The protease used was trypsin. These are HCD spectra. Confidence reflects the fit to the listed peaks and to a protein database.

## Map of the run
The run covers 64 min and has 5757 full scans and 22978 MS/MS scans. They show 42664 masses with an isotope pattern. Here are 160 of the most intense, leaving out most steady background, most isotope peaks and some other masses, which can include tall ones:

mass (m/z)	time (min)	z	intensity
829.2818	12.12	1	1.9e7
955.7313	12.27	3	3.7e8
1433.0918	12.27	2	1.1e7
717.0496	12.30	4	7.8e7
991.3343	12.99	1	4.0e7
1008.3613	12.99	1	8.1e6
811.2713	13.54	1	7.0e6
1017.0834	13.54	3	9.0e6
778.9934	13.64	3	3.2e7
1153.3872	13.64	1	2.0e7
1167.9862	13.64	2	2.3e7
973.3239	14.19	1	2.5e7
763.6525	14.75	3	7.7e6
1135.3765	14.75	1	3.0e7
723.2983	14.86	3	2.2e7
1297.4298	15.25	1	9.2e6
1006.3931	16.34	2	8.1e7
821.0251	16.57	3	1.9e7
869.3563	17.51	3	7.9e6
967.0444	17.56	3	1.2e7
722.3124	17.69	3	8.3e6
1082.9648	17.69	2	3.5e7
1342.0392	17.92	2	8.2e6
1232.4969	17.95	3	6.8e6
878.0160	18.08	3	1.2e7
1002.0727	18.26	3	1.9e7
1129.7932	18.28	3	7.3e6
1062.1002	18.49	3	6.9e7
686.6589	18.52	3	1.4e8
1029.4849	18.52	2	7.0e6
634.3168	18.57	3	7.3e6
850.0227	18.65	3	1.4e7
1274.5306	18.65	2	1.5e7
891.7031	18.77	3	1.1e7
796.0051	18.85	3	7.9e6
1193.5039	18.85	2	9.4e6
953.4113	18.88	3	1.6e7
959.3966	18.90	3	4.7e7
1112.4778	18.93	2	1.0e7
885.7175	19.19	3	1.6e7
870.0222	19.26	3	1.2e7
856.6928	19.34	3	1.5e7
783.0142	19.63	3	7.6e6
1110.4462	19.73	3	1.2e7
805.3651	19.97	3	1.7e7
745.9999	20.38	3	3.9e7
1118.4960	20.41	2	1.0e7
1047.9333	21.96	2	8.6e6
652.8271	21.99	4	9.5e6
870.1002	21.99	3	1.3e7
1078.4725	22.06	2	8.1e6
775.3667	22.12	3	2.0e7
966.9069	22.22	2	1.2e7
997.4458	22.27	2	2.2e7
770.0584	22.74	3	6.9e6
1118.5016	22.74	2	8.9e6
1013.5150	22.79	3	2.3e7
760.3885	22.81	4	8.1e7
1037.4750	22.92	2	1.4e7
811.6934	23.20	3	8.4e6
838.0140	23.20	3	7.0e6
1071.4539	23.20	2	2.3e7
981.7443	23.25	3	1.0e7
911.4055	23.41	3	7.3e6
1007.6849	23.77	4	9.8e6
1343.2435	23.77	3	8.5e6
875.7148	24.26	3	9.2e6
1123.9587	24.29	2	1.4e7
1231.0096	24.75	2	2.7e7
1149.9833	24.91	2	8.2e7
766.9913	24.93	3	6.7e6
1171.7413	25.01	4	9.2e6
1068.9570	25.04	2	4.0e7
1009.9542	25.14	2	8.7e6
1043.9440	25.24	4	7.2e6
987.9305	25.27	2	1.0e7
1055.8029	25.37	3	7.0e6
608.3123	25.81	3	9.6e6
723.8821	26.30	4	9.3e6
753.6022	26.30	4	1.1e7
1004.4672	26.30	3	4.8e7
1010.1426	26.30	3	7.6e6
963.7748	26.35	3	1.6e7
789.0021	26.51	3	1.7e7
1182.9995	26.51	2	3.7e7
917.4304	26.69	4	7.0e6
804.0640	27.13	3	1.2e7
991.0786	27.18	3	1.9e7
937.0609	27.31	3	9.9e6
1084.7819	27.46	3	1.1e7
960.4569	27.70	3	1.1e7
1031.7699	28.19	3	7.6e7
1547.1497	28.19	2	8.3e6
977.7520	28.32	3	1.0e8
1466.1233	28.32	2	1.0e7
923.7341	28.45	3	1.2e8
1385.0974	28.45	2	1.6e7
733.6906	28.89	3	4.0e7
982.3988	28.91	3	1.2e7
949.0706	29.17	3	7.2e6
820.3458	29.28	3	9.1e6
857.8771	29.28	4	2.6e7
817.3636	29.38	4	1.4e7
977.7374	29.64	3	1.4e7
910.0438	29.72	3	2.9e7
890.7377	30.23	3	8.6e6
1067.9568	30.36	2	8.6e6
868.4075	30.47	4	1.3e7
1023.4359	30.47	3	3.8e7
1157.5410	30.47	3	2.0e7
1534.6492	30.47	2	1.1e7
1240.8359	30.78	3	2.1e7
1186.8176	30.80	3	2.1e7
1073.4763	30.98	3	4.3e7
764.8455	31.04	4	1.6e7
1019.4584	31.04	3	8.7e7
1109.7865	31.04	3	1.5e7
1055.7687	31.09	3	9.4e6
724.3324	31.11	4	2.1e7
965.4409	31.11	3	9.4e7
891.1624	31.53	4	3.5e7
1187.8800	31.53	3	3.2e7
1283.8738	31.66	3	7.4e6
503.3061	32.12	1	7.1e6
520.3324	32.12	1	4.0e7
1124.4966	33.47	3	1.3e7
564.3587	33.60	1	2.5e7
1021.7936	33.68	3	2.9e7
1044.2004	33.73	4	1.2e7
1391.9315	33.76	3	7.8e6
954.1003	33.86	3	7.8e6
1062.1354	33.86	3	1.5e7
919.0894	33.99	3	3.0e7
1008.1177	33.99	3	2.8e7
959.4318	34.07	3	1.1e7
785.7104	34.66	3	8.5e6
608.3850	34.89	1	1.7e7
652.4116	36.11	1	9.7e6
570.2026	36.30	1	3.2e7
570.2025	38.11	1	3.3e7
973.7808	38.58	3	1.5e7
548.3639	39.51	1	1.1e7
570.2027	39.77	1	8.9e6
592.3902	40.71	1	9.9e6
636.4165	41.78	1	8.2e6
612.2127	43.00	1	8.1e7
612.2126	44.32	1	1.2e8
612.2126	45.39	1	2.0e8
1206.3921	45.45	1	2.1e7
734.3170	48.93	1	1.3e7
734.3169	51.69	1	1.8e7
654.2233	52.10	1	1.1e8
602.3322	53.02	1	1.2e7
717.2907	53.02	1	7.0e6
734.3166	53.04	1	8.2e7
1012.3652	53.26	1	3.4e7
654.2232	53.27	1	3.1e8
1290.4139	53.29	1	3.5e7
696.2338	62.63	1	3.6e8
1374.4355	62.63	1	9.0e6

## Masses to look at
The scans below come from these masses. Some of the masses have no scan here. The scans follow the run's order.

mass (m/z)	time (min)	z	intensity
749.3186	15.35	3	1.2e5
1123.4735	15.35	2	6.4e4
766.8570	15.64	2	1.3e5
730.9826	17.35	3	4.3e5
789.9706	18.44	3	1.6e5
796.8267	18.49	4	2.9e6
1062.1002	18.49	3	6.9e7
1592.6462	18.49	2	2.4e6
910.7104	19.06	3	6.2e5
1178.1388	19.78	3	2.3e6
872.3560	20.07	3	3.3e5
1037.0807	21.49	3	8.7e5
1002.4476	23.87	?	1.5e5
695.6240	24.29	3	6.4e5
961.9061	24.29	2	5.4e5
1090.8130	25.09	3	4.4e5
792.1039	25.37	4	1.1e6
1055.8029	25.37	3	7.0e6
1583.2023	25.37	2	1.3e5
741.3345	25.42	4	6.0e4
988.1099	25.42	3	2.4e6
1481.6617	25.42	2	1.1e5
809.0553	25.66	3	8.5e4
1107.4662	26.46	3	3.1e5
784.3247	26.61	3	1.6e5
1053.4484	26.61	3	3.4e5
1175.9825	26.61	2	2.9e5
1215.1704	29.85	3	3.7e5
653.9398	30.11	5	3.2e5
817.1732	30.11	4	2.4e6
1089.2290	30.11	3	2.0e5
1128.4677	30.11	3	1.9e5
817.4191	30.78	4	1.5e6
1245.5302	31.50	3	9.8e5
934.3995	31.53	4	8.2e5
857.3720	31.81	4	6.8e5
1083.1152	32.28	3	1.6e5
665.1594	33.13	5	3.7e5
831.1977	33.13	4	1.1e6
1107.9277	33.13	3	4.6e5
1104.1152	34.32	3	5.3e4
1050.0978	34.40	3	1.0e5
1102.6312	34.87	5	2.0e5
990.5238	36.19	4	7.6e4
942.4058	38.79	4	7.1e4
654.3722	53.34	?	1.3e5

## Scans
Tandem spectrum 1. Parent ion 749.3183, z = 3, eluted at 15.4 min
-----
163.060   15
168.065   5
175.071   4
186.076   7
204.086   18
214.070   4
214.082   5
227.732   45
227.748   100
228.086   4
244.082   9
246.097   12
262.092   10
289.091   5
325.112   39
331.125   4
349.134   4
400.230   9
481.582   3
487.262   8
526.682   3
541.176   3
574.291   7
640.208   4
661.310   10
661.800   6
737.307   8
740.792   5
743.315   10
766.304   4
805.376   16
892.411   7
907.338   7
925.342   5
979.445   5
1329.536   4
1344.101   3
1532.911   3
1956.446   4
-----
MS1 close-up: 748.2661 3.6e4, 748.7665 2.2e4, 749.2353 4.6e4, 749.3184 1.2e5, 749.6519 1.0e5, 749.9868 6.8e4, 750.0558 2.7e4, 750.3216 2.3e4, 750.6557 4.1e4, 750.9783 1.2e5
Fragment matches: 400.230 y4, 487.262 y5, 574.291 y6, 805.376 y9, 892.411 y10, 979.445 y11, 661.310 y15++, 175.071 b2, 349.134 b4, 925.342 b12, 331.125 b4-H2O, 907.338 b12-H2O, 743.315 precursor-H2O+++
Top hit: SSSSGSGSGSGSPSTGSSGSSSSPGAR (prob. 0.90)

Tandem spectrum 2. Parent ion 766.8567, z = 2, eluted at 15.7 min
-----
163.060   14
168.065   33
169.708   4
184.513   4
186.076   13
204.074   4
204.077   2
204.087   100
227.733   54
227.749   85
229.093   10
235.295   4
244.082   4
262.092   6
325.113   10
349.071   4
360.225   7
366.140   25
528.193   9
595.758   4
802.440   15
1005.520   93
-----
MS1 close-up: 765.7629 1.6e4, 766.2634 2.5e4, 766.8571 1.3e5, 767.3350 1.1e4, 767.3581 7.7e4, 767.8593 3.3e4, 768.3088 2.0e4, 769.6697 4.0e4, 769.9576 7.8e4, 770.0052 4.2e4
Fragment matches: no assignments
Top hit: no confident match

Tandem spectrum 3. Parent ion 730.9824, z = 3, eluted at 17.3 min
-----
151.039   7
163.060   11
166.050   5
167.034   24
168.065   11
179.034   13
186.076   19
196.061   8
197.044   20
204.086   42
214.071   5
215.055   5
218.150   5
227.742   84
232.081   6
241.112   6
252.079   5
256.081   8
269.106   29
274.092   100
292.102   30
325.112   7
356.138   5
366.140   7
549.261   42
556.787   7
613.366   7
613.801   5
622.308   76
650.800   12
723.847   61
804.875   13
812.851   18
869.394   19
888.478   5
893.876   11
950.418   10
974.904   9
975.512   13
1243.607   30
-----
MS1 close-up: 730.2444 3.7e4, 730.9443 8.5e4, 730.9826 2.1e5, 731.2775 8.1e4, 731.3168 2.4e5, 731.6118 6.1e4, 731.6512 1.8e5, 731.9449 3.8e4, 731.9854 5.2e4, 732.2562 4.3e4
Fragment matches: 218.150 y2, 613.366 y6, 888.478 y9, 975.512 y10, 556.787 y11++, 269.106 b2, 356.138 b3, 549.261 b11++, 241.112 a2, 168.065 ox HexNAc-2H2O, 186.076 ox HexNAc-H2O, 204.086 ox HexNAc, 274.092 ox NeuAc-H2O, 292.102 ox NeuAc, 366.140 ox HexHexNAc, 622.308 Y0++, 723.847 Y1++, 1243.607 Y0
Top hit: MHSTSSPQAVAK plus O-linked sugar of composition HexNAc1Hex1NeuAc2 (+947.323 Da), site not determined (prob. 0.90)

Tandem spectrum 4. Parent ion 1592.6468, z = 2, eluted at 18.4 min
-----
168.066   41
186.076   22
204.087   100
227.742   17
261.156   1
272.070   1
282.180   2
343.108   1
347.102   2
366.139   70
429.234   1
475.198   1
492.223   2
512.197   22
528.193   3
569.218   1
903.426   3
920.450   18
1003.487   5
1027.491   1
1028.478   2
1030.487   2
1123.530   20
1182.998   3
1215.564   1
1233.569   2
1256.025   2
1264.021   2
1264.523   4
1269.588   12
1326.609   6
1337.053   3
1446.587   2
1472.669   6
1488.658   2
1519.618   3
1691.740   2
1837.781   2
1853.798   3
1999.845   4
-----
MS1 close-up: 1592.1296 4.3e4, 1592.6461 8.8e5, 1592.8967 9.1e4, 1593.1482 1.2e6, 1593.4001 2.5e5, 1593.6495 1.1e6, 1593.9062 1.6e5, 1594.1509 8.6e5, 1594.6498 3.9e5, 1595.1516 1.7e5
Fragment matches: 261.156 y2, 492.223 y4, 429.234 b4, 475.198 y4-NH3, 282.180 b3-H2O, 168.066 ox HexNAc-2H2O, 186.076 ox HexNAc-H2O, 204.087 ox HexNAc, 366.139 ox HexHexNAc, 512.197 ox HexHexNAcFuc, 528.193 ox Hex2HexNAc, 920.450 Y0, 1123.530 Y1, 1269.588 Y1+Fuc, 1326.609 Y2, 1472.669 Y2+Fuc, 1488.658 Y3
Top hit: LSVEC(+57.02)ANK, glycosylated (about 2264 Da of glycan, composition uncertain) (prob. 0.90)

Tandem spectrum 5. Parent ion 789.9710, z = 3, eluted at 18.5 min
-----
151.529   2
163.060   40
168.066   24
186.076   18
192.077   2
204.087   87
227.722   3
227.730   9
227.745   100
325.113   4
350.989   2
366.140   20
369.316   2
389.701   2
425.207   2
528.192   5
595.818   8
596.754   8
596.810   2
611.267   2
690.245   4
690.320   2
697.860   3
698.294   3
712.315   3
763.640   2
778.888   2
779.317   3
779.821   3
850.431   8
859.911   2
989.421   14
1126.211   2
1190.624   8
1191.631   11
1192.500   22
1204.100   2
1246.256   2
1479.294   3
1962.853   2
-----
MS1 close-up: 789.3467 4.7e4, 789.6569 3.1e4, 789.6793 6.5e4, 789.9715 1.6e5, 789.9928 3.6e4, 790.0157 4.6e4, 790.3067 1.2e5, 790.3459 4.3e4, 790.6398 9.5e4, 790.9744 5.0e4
Fragment matches: 425.207 y3, 611.267 y5, 712.315 y6, 168.066 ox HexNAc-2H2O, 186.076 ox HexNAc-H2O, 204.087 ox HexNAc, 366.140 ox HexHexNAc, 528.192 ox Hex2HexNAc, 596.754 Y1++, 698.294 Y2++, 779.317 Y3++, 989.421 Y0, 1192.500 Y1, 779.821 Y3++ M+1
Top hit: N(+1378.48)YTADYDK (prob. 0.90)

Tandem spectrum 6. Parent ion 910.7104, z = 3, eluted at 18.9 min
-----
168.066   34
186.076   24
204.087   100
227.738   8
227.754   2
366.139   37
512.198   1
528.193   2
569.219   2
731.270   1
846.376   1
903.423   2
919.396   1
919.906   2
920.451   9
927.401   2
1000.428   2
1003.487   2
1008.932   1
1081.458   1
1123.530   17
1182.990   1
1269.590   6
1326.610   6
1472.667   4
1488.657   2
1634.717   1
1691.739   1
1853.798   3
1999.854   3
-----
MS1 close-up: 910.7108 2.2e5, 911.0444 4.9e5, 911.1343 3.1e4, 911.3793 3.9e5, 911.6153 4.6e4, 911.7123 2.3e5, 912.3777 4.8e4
Fragment matches: no assignments
Top hit: no reliable match

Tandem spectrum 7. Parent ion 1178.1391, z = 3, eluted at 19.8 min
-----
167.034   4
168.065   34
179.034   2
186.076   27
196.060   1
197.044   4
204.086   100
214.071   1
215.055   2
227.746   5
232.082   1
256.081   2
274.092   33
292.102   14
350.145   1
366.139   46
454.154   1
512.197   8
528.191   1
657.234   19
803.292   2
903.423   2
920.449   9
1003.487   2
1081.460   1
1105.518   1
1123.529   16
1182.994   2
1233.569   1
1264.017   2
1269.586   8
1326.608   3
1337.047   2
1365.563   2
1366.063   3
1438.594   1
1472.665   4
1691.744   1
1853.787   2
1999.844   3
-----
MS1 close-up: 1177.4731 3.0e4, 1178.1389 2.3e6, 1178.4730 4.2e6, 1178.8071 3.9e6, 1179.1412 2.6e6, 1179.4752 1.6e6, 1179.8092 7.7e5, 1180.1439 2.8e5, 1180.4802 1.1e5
Fragment matches: no assignments
Top hit: unknown

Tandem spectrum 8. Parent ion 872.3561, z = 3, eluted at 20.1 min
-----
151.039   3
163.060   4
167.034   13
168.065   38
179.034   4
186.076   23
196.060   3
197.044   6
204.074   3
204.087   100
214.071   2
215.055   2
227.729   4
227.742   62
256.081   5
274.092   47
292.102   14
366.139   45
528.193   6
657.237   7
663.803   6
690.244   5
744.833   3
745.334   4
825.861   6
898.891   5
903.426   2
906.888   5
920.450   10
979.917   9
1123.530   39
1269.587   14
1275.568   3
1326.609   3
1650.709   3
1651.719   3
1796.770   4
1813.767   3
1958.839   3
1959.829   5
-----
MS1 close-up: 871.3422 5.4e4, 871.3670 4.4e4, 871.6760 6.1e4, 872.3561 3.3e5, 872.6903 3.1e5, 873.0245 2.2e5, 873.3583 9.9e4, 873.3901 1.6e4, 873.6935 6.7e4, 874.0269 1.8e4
Fragment matches: no assignments
Top hit: not identified

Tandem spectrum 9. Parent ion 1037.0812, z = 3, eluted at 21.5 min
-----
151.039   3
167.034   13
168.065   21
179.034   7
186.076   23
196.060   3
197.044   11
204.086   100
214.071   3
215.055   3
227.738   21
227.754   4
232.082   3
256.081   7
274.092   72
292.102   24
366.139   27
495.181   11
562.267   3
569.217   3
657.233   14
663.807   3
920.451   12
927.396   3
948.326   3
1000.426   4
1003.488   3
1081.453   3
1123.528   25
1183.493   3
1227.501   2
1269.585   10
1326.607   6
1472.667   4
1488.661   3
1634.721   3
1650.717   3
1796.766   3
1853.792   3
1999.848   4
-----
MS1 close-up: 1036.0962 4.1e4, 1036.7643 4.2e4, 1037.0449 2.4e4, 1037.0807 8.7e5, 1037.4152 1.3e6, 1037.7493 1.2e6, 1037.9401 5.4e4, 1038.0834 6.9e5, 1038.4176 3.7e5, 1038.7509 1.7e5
Fragment matches: no assignments
Top hit: no peptide assigned

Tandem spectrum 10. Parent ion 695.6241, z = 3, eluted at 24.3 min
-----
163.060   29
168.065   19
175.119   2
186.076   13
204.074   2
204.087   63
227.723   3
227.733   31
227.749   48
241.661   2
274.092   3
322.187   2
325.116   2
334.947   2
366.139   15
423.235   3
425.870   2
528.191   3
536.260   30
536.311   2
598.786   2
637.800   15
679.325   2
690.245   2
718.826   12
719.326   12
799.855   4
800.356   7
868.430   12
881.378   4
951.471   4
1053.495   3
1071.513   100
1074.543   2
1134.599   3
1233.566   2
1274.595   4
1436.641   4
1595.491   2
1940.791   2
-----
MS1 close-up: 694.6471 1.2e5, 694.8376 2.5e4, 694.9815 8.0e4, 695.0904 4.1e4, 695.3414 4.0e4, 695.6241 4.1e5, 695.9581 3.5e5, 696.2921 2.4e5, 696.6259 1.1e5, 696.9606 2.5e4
Fragment matches: 175.119 y1, 322.187 y2, 423.235 y3, 536.311 y4, 168.065 ox HexNAc-2H2O, 186.076 ox HexNAc-H2O, 204.087 ox HexNAc, 366.139 ox HexHexNAc, 528.191 ox Hex2HexNAc, 718.826 Y2+Fuc++, 1233.566 Y1+Fuc, 1436.641 Y2+Fuc, 719.326 Y2+Fuc++ M+1
Top hit: M(+15.99)SN(+1200.43)ITFR (prob. 0.90)

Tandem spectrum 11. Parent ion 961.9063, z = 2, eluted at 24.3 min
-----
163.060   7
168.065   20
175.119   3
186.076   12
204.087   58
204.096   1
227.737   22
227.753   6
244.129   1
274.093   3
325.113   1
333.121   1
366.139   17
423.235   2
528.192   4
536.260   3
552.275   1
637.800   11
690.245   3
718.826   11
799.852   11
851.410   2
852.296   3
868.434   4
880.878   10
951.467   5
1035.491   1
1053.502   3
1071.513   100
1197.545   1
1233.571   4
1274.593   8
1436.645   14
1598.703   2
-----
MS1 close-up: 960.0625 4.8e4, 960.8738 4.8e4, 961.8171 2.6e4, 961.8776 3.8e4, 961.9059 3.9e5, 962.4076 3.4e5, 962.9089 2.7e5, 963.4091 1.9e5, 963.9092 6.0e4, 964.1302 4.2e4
Fragment matches: 175.119 y1, 423.235 y3, 333.121 b3, 168.065 ox HexNAc-2H2O, 186.076 ox HexNAc-H2O, 204.087 ox HexNAc, 366.139 ox HexHexNAc, 528.192 ox Hex2HexNAc, 536.260 Y1++, 637.800 Y2++, 718.826 Y3++, 799.852 Y4++, 868.434 Y0, 880.878 Y5++, 1071.513 Y1, 1274.593 Y2, 1436.645 Y3, 1598.703 Y4
Top hit: MSN(+1054.37)ITFR (prob. 0.90)

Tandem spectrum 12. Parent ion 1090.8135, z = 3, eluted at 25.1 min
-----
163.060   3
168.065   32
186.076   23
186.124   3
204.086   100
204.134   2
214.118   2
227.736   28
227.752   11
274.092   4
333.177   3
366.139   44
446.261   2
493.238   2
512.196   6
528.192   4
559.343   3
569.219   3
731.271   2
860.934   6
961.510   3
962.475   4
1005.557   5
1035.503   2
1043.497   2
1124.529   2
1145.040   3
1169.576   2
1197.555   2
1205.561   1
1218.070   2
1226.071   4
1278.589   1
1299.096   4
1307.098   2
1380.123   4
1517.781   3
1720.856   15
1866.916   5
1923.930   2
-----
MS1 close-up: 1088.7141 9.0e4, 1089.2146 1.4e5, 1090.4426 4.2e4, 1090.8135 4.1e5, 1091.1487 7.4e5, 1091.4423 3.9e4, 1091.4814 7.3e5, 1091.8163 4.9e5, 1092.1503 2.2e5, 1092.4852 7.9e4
Fragment matches: 204.134 y2, 333.177 y3, 446.261 y4, 559.343 y5, 214.118 b2, 186.124 a2, 168.065 ox HexNAc-2H2O, 186.076 ox HexNAc-H2O, 204.086 ox HexNAc, 366.139 ox HexHexNAc, 512.196 ox HexHexNAcFuc, 528.192 ox Hex2HexNAc, 860.934 Y1++, 962.475 Y2++, 1035.503 Y2+Fuc++, 1043.497 Y3++, 1124.529 Y4++, 1205.561 Y5++, 1517.781 Y0, 1720.856 Y1, 1866.916 Y1+Fuc, 1923.930 Y2
Top hit: NVETNNSTVLIEGK plus an N-glycan near 1753 Da; its composition is open (prob. 0.90)

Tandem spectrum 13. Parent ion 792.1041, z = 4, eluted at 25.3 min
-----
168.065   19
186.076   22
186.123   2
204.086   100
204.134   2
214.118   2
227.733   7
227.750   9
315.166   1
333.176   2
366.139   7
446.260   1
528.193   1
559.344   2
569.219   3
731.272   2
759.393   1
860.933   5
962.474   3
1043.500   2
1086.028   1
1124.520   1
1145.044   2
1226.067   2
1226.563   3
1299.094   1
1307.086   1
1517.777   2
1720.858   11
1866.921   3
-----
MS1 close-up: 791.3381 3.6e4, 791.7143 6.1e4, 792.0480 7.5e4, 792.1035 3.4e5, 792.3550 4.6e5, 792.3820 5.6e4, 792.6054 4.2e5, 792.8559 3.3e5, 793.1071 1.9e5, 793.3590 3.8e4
Fragment matches: 204.134 y2, 333.176 y3, 446.260 y4, 559.344 y5, 214.118 b2, 186.123 a2, 315.166 a3, 168.065 ox HexNAc-2H2O, 186.076 ox HexNAc-H2O, 204.086 ox HexNAc, 366.139 ox HexHexNAc, 528.193 ox Hex2HexNAc, 759.393 Y0++, 860.933 Y1++, 962.474 Y2++, 1043.500 Y3++, 1124.520 Y4++, 1517.777 Y0, 1720.858 Y1, 1866.921 Y1+Fuc
Top hit: NVETNNSTVLIEGK + an N-glycan of composition HexNAc5Hex3Fuc1 (+1647.613 Da) (site open) (prob. 0.90)

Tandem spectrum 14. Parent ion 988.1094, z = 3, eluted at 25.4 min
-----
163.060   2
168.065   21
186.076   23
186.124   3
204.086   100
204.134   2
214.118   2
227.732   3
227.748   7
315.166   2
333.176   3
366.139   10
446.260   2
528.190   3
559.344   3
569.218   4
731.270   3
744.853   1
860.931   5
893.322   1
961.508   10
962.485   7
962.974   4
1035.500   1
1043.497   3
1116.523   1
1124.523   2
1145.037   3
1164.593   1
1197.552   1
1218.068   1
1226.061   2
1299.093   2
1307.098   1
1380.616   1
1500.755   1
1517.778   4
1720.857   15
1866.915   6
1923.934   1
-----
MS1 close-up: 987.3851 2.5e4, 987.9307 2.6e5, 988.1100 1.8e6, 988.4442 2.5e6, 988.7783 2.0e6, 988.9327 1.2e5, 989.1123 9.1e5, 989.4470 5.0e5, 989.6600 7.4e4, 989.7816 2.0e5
Fragment matches: 204.134 y2, 333.176 y3, 446.260 y4, 559.344 y5, 214.118 b2, 186.124 a2, 315.166 a3, 168.065 ox HexNAc-2H2O, 186.076 ox HexNAc-H2O, 204.086 ox HexNAc, 366.139 ox HexHexNAc, 528.190 ox Hex2HexNAc, 860.931 Y1++, 1035.500 Y2+Fuc++, 1043.497 Y3++, 1124.523 Y4++, 1517.778 Y0, 1720.857 Y1, 1866.915 Y1+Fuc, 1923.934 Y2
Top hit: NVETNNSTVLIEGK and an N-glycan of composition HexNAc4Hex3Fuc1 (+1444.534 Da), position not fixed by the fragments (prob. 0.90)

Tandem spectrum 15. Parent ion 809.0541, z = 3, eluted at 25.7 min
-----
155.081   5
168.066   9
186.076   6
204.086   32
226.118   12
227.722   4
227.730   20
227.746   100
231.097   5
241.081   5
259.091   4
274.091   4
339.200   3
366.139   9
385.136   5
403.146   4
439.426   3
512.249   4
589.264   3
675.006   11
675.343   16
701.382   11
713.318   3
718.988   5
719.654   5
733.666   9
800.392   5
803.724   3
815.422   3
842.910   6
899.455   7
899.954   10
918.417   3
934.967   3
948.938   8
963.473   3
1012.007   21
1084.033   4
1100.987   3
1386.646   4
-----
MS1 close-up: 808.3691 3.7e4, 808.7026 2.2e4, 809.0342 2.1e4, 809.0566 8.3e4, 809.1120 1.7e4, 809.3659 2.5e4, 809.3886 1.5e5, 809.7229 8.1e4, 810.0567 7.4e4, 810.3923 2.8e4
Fragment matches: 701.382 y7, 815.422 y8, 842.910 y17++, 899.455 y18++, 934.967 y19++, 963.473 y20++, 1012.007 y21++, 1084.033 y23++, 259.091 b2, 403.146 b4, 241.081 b2-H2O, 385.136 b4-H2O, 231.097 a2, 226.118 internal PGA, 339.200 internal PGAL, 899.954 y18++ M+1
Top hit: EEGSPGALSTSTVEGAHNPPVSSSK (prob. 0.90)

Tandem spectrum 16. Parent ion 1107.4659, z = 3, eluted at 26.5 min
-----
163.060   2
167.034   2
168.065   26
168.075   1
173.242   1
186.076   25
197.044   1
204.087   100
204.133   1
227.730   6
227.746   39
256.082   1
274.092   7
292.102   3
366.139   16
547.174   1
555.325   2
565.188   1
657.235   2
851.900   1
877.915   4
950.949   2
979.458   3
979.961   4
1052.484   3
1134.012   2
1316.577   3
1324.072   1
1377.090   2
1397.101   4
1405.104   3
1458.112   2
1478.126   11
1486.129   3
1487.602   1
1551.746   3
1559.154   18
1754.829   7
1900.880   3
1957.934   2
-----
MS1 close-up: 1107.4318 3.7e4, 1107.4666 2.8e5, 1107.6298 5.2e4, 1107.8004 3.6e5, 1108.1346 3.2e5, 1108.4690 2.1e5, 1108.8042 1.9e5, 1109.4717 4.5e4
Fragment matches: no assignments
Top hit: no reliable match

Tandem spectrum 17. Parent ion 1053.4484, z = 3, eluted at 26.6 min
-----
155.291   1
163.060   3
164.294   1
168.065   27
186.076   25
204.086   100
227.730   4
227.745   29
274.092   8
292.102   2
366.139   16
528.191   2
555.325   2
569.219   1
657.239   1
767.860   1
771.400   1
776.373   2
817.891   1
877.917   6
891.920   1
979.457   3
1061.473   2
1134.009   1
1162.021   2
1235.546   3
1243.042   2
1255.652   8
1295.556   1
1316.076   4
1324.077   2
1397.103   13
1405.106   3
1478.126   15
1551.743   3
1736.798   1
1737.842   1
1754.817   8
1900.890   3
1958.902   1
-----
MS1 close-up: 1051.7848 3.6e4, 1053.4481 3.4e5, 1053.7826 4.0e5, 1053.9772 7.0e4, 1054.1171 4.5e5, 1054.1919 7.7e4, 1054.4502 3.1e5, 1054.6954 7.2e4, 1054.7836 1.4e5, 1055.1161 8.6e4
Fragment matches: 555.325 y5, 771.400 y7, 1235.546 b10, 168.065 ox HexNAc-2H2O, 186.076 ox HexNAc-H2O, 204.086 ox HexNAc, 366.139 ox HexHexNAc, 528.191 ox Hex2HexNAc, 776.373 Y0++, 877.917 Y1++, 979.457 Y2++, 1551.743 Y0, 1754.817 Y1, 1900.890 Y1+Fuc
Top hit: IQDFNYTDHTLGK carrying about 1607 Da of N-glycan of unsettled composition (prob. 0.90)

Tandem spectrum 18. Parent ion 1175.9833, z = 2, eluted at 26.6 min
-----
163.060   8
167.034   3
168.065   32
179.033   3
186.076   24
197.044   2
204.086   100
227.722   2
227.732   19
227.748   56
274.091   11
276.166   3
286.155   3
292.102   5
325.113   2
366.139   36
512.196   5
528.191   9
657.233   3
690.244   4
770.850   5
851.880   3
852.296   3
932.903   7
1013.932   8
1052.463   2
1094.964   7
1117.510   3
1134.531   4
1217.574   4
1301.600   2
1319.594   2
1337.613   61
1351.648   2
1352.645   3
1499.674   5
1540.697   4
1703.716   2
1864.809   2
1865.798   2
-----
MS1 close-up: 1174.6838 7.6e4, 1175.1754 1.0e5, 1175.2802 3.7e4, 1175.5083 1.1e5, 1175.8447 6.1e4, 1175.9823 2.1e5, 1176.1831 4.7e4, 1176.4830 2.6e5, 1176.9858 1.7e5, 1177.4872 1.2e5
Fragment matches: 276.166 y2, 286.155 b2, 168.065 ox HexNAc-2H2O, 186.076 ox HexNAc-H2O, 204.086 ox HexNAc, 366.139 ox HexHexNAc, 528.191 ox Hex2HexNAc, 770.850 Y2++, 851.880 Y3++, 932.903 Y4++, 1013.932 Y5++, 1134.531 Y0, 1337.613 Y1, 1540.697 Y2, 1864.809 Y4, 1865.798 Y4 M+1
Top hit: VWC(+57.02)LGNETR plus an N-glycan near 1216 Da; its composition is open (prob. 0.90)

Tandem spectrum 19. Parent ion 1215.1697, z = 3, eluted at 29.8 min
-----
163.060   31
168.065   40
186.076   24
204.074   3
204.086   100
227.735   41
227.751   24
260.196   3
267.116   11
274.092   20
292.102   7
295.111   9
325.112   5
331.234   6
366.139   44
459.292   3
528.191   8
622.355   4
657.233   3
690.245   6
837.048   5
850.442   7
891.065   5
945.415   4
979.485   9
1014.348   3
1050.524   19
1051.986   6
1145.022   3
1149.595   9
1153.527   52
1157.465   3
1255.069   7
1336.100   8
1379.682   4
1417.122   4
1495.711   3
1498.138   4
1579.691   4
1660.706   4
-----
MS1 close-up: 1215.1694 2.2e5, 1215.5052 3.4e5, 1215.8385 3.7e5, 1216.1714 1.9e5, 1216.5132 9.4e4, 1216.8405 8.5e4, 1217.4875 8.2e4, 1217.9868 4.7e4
Fragment matches: 260.196 y2, 331.234 y3, 459.292 y4, 622.355 y5, 850.442 y7, 979.485 y8, 1050.524 y9, 1149.595 y10, 1379.682 y12, 295.111 b2, 267.116 a2, 168.065 ox HexNAc-2H2O, 186.076 ox HexNAc-H2O, 204.086 ox HexNAc, 366.139 ox HexHexNAc, 528.191 ox Hex2HexNAc, 837.048 Y2+++, 891.065 Y3+++, 1051.986 Y0++, 1153.527 Y1++, 1255.069 Y2++, 1336.100 Y3++, 1417.122 Y4++, 1498.138 Y5++
Top hit: MYVTNDTEVAENNYQALK plus an N-glycan near 1541 Da; its composition is open (prob. 0.90)

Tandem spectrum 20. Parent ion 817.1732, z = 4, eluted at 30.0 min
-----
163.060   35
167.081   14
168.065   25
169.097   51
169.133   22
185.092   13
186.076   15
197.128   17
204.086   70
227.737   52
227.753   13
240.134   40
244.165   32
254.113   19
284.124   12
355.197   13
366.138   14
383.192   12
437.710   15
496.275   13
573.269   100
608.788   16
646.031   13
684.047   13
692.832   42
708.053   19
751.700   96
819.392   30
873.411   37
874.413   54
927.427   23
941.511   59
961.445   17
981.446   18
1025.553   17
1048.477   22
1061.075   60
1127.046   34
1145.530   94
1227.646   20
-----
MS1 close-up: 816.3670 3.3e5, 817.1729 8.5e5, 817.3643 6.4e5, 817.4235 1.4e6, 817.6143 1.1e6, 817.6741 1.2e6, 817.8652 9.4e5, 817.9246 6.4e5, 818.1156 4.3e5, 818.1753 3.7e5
Fragment matches: 244.165 y2, 874.413 y8, 437.710 y8++, 961.445 y9, 1048.477 y10, 1145.530 y11, 573.269 y11++, 608.788 y12++, 692.832 y14++, 284.124 b3, 383.192 b4, 496.275 b5, 941.511 b18++, 1025.553 b20++, 1061.075 b21++, 355.197 y3-H2O, 167.081 internal PS-H2O, 169.097 internal PA, 169.133 internal PV-CO, 185.092 internal PS, 197.128 internal PV, 240.134 internal PAA
Top hit: ADPVLLNNHSNLKPAPTVPAAPSSPDTTSEPK (prob. 0.90)

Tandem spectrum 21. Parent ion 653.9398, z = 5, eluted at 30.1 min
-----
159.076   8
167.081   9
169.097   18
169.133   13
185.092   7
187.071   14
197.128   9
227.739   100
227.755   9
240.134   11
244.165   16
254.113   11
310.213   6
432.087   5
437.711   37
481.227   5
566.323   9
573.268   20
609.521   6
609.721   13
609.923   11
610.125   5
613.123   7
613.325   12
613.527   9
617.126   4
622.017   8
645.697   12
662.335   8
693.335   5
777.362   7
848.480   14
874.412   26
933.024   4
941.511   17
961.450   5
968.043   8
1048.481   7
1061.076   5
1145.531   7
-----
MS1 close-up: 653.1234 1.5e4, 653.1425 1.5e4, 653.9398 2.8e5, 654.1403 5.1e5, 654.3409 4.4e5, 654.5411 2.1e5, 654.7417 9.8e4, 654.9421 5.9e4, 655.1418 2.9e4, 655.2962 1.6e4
The same neutral mass as scan 20, in a different charge state and at about the same time. Shared peaks include that scan's b21++, y2, y8, y8++, y9, y10, y11 and y11++.
Fragment matches: 244.165 y2, 662.335 y6, 777.362 y7, 874.412 y8, 437.711 y8++, 961.450 y9, 481.227 y9++, 1048.481 y10, 1145.531 y11, 573.268 y11++, 187.071 b2, 941.511 b18++, 1061.076 b21++, 159.076 a2, 240.134 internal PAA, 310.213 internal PVL
Top hit: ADPVLLNNHSNLKPAPTVPAAPSSPDTTSEPK (prob. 0.90)

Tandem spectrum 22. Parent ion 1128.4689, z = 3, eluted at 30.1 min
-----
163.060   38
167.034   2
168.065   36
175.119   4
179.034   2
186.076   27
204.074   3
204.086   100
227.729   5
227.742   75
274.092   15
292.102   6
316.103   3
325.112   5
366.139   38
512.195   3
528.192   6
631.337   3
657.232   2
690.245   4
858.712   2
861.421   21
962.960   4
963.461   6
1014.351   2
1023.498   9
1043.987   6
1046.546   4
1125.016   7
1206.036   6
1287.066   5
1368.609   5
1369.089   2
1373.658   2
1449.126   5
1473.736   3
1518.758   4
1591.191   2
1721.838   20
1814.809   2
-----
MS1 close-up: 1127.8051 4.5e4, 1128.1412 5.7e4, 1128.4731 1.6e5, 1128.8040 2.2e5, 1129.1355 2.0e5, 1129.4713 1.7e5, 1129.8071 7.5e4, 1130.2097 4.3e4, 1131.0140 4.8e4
Fragment matches: 175.119 y1, 631.337 y5, 1046.546 y9, 168.065 ox HexNAc-2H2O, 186.076 ox HexNAc-H2O, 204.086 ox HexNAc, 366.139 ox HexHexNAc, 528.192 ox Hex2HexNAc, 861.421 Y1++, 962.960 Y2++, 1043.987 Y3++, 1125.016 Y4++, 1206.036 Y5++, 1518.758 Y0, 1721.838 Y1, 963.461 Y2++ M+1
Top hit: VQNMSQSIEVLDR with an N-glycan of about 1865 Da, composition not settled (prob. 0.90)

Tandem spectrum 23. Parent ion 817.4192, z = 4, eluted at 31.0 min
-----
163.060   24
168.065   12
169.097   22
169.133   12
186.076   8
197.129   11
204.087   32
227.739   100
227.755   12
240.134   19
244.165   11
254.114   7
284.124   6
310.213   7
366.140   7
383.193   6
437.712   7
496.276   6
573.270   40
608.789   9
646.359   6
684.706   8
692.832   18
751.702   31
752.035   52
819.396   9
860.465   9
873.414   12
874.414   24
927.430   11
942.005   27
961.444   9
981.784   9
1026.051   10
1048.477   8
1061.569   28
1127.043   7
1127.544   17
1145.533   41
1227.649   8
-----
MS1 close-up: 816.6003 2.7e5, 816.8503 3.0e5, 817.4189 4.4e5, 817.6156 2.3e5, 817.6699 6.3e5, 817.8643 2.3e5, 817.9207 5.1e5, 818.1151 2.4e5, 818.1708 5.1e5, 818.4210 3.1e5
Fragment matches: 244.165 y2, 874.414 y8, 437.712 y8++, 961.444 y9, 1048.477 y10, 1145.533 y11, 573.270 y11++, 608.789 y12++, 692.832 y14++, 284.124 b3, 383.193 b4, 496.276 b5, 942.005 b18++, 1026.051 b20++, 1061.569 b21++, 240.134 internal PAA, 310.213 internal PVL
Top hit: ADPVLLN(+0.98)NHSNLKPAPTVPAAPSSPDTTSEPK (prob. 0.30); else ADPVLLNN(+0.98)HSNLKPAPTVPAAPSSPDTTSEPK (prob. 0.30); else ADPVLLNNHSN(+0.98)LKPAPTVPAAPSSPDTTSEPK (prob. 0.25)

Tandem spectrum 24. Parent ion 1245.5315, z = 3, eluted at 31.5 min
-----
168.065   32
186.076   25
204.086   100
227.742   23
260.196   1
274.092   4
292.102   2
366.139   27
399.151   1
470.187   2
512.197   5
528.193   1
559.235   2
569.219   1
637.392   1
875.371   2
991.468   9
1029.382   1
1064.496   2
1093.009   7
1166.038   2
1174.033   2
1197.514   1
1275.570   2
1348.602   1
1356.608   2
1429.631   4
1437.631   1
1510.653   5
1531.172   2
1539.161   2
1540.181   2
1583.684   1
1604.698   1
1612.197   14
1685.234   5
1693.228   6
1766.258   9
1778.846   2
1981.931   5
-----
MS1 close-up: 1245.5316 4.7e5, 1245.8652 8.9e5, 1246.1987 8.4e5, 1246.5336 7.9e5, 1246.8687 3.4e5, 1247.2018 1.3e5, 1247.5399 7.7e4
Fragment matches: 260.196 y2, 637.392 y5, 1029.382 b8, 168.065 ox HexNAc-2H2O, 186.076 ox HexNAc-H2O, 204.086 ox HexNAc, 366.139 ox HexHexNAc, 512.197 ox HexHexNAcFuc, 528.193 ox Hex2HexNAc, 991.468 Y1++, 1064.496 Y1+Fuc++, 1093.009 Y2++, 1166.038 Y2+Fuc++, 1174.033 Y3++, 1778.846 Y0, 1981.931 Y1
Top hit: WSC(+57.02)DHTQNITYLLK plus an N-glycan near 1956 Da; its composition is open (prob. 0.90)

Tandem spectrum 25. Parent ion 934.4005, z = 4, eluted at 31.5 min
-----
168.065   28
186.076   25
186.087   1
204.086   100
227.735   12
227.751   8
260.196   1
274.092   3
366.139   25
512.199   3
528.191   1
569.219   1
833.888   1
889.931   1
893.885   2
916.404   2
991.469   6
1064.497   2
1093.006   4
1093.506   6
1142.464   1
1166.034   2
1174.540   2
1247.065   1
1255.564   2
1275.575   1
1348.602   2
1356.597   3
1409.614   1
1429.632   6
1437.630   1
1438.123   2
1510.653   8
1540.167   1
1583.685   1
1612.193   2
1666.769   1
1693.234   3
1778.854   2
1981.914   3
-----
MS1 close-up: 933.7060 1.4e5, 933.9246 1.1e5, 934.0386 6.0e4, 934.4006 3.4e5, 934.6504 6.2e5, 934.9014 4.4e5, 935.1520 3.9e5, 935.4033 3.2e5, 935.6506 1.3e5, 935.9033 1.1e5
Fragment matches: no assignments
Top hit: unassigned

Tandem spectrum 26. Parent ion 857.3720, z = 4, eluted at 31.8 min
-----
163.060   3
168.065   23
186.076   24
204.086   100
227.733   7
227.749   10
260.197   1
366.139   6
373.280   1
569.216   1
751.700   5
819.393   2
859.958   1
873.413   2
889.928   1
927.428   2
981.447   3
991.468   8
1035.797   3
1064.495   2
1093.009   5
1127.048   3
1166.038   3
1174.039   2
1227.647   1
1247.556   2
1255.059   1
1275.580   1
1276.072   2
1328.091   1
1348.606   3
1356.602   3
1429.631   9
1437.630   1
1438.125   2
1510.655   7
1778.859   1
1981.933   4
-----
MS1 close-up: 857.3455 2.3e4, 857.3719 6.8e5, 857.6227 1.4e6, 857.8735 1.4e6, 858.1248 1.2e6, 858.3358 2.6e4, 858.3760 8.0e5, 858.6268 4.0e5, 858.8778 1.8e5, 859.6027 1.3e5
Fragment matches: no assignments
Top hit: no confident match

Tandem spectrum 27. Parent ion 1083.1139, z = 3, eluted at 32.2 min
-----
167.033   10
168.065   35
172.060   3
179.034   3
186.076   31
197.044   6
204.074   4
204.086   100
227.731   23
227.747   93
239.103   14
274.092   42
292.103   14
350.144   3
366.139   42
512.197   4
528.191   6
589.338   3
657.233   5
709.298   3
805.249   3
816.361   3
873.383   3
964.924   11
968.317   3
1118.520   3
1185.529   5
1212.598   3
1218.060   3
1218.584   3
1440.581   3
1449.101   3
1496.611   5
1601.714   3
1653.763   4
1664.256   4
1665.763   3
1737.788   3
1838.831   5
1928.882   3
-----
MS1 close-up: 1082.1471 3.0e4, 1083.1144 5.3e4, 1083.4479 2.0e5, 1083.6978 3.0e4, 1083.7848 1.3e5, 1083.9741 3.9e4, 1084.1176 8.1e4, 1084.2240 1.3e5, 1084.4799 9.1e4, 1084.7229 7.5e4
Fragment matches: 239.103 y2, 816.361 b9, 873.383 b10, 1185.529 b13, 1601.714 b19, 1928.882 b23
Top hit: FPSGNQGGAGPSQGSGGGTGGNVYTEDNDDDLYG (prob. 0.60)

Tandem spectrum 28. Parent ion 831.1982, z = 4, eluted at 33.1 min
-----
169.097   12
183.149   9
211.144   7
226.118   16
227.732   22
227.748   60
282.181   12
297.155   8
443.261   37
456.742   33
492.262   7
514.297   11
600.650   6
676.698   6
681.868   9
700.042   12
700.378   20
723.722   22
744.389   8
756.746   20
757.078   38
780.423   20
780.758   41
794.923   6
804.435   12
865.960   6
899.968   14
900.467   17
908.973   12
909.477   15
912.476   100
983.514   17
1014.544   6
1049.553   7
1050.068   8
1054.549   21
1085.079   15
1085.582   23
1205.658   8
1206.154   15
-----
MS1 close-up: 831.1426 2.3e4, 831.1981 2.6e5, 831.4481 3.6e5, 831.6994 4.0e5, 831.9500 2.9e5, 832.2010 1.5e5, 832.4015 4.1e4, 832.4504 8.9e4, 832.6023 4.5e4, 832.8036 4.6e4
Fragment matches: 443.261 y4, 514.297 y5, 744.389 y7, 912.476 y9, 456.742 y9++, 983.514 y10, 492.262 y10++, 1054.549 y11, 681.868 b14++, 908.973 b20++, 1049.553 b23++, 1085.079 b24++, 1205.658 b27++, 899.968 b20-H2O++, 900.467 b20-NH3++, 169.097 internal PA, 183.149 internal PL-CO, 211.144 internal PL, 226.118 internal PQ, 282.181 internal PLA, 297.155 internal APQ, 909.477 b20++ M+1, 1085.582 b24++ M+1, 1206.154 b27++ M+1
Top hit: VPATSKPSPTPTPTPAGAASPLAAVAAPATEAPQAK (prob. 0.90)

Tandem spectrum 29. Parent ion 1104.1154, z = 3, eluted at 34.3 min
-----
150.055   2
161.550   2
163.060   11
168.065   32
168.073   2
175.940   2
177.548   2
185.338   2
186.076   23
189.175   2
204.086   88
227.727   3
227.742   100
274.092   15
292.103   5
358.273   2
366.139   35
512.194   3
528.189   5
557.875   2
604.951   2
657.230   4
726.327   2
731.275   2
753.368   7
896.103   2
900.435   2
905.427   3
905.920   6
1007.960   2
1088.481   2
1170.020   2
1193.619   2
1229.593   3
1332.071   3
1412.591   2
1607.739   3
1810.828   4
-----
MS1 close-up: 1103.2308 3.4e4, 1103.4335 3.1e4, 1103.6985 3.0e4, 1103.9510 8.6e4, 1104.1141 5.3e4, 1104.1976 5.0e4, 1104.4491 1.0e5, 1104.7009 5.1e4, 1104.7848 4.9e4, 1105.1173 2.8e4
Fragment matches: 753.368 y6, 900.435 y7, 1229.593 y10, 168.065 ox HexNAc-2H2O, 186.076 ox HexNAc-H2O, 204.086 ox HexNAc, 366.139 ox HexHexNAc, 528.189 ox Hex2HexNAc, 905.920 Y1++, 1088.481 Y3++, 1607.739 Y0, 1810.828 Y1
Top hit: YTNESLFPGYNFR, glycosylated (about 1703 Da of glycan, composition uncertain) (prob. 0.90)

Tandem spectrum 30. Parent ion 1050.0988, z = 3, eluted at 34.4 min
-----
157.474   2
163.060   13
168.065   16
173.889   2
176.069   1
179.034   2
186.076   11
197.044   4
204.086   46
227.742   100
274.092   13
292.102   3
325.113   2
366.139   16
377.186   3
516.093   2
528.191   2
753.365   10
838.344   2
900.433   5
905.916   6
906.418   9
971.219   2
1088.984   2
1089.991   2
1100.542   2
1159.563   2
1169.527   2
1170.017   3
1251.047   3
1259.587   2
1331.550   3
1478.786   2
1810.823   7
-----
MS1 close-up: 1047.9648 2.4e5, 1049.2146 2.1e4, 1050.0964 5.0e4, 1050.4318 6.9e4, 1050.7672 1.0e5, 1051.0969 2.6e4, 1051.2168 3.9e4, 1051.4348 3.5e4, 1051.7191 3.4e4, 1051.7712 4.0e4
Fragment matches: 753.365 y6, 377.186 y6++, 900.433 y7, 1100.542 y9, 168.065 ox HexNAc-2H2O, 186.076 ox HexNAc-H2O, 204.086 ox HexNAc, 366.139 ox HexHexNAc, 528.191 ox Hex2HexNAc, 905.916 Y1++, 1169.527 Y4++, 1810.823 Y1, 906.418 Y1++ M+1
Top hit: YTNESLFPGYNFR carrying about 1541 Da of N-glycan of unsettled composition (prob. 0.90)

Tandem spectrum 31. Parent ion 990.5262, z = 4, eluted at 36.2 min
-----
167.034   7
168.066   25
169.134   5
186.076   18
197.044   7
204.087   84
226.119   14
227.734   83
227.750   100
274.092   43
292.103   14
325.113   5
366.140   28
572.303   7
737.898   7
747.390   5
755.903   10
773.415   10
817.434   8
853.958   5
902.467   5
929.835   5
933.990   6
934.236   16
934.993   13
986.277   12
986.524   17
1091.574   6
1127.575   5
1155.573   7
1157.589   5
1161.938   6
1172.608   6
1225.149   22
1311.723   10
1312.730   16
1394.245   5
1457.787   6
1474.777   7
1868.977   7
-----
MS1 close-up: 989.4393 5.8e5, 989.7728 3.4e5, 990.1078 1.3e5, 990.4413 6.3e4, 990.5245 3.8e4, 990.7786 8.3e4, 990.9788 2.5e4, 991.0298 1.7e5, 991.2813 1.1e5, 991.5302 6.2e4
Fragment matches: 572.303 y5, 1474.777 y14, 737.898 y14++, 773.415 y15++, 1868.977 y18, 934.993 y18++, 1091.574 y21++, 1225.149 y24++, 1394.245 y27++, 929.835 y27+++, 226.119 b2, 1172.608 b12, 755.903 b15++, 853.958 b17++, 1155.573 b12-NH3, 747.390 b15-NH3++, 986.277 precursor-NH3++++, 986.524 precursor-NH3++++ M+1
Top hit: QPTLHGPTPATAPQLPVAEALPEPAPPKEPSGPLPEQAK (prob. 0.60)

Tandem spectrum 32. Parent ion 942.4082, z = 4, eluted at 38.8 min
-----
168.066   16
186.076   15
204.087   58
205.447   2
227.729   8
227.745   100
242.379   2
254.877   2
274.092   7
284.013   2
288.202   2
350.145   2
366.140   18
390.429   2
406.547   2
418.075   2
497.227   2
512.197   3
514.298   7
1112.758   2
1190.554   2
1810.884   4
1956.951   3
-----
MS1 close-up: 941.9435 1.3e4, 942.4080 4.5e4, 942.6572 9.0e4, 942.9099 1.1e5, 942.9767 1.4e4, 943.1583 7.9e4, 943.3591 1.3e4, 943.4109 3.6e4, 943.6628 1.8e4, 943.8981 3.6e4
Fragment matches: no assignments
Top hit: unknown

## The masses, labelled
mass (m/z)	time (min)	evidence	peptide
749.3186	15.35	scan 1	SSSSGSGSGSGSPSTGSSGSSSSPGAR
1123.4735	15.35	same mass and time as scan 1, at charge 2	SSSSGSGSGSGSPSTGSSGSSSSPGAR
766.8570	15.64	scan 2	not assigned
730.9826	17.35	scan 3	MHSTSSPQAVAK with O-linked sugar of composition HexNAc1Hex1NeuAc2 (+947.323 Da); the site is not settled
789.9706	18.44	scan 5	N(+1378.48)YTADYDK
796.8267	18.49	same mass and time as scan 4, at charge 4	LSVEC(+57.02)ANK with an N-glycan of about 2264 Da, composition not settled
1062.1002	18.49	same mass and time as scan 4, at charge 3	LSVEC(+57.02)ANK with an N-glycan of about 2264 Da, composition not settled
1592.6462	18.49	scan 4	LSVEC(+57.02)ANK carrying about 2264 Da of N-glycan of unsettled composition
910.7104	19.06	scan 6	not assigned
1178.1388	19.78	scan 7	not assigned
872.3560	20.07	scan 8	not assigned
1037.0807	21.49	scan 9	not assigned
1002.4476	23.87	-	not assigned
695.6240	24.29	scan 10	M(+15.99)SN(+1200.43)ITFR
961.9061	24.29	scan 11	MSN(+1054.37)ITFR
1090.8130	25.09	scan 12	NVETNNSTVLIEGK carrying about 1753 Da of N-glycan of unsettled composition
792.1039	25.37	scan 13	NVETNNSTVLIEGK plus an N-glycan of composition HexNAc5Hex3Fuc1 (+1647.613 Da), site not determined
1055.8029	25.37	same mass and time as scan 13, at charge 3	NVETNNSTVLIEGK, carrying an N-glycan of composition HexNAc5Hex3Fuc1 (+1647.613 Da) at an undetermined site
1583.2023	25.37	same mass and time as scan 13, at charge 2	NVETNNSTVLIEGK and an N-glycan of composition HexNAc5Hex3Fuc1 (+1647.613 Da), position not fixed by the fragments
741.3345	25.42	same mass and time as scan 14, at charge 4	NVETNNSTVLIEGK with an N-glycan of composition HexNAc4Hex3Fuc1 (+1444.534 Da); the site is not settled
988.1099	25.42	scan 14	NVETNNSTVLIEGK with an N-glycan of composition HexNAc4Hex3Fuc1 (+1444.534 Da); the site is not settled
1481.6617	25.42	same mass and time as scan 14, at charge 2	NVETNNSTVLIEGK with an N-glycan of composition HexNAc4Hex3Fuc1 (+1444.534 Da); the site is not settled
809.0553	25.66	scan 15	EEGSPGALSTSTVEGAHNPPVSSSK
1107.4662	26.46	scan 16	not assigned
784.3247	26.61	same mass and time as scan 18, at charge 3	VWC(+57.02)LGNETR plus an N-glycan near 1216 Da; its composition is open
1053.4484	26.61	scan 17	IQDFNYTDHTLGK carrying about 1607 Da of N-glycan of unsettled composition
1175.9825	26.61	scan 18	VWC(+57.02)LGNETR carrying about 1216 Da of N-glycan of unsettled composition
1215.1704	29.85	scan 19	MYVTNDTEVAENNYQALK with an N-glycan of about 1541 Da, composition not settled
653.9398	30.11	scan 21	ADPVLLNNHSNLKPAPTVPAAPSSPDTTSEPK
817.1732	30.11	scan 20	ADPVLLNNHSNLKPAPTVPAAPSSPDTTSEPK
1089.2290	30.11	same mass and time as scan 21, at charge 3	ADPVLLNNHSNLKPAPTVPAAPSSPDTTSEPK
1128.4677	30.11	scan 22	VQNMSQSIEVLDR, glycosylated (about 1865 Da of glycan, composition uncertain)
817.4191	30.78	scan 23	ADPVLLN(+0.98)NHSNLKPAPTVPAAPSSPDTTSEPK (site uncertain)
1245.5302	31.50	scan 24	WSC(+57.02)DHTQNITYLLK with an N-glycan of about 1956 Da, composition not settled
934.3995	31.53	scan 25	not assigned
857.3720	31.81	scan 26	not assigned
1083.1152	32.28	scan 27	FPSGNQGGAGPSQGSGGGTGGNVYTEDNDDDLYG (uncertain)
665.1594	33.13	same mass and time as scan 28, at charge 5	VPATSKPSPTPTPTPAGAASPLAAVAAPATEAPQAK
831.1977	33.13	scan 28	VPATSKPSPTPTPTPAGAASPLAAVAAPATEAPQAK
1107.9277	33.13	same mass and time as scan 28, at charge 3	VPATSKPSPTPTPTPAGAASPLAAVAAPATEAPQAK
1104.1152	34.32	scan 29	YTNESLFPGYNFR with an N-glycan of about 1703 Da, composition not settled
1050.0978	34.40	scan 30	YTNESLFPGYNFR plus an N-glycan near 1541 Da; its composition is open
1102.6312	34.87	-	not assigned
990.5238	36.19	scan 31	QPTLHGPTPATAPQLPVAEALPEPAPPKEPSGPLPEQAK (uncertain)
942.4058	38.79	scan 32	not assigned
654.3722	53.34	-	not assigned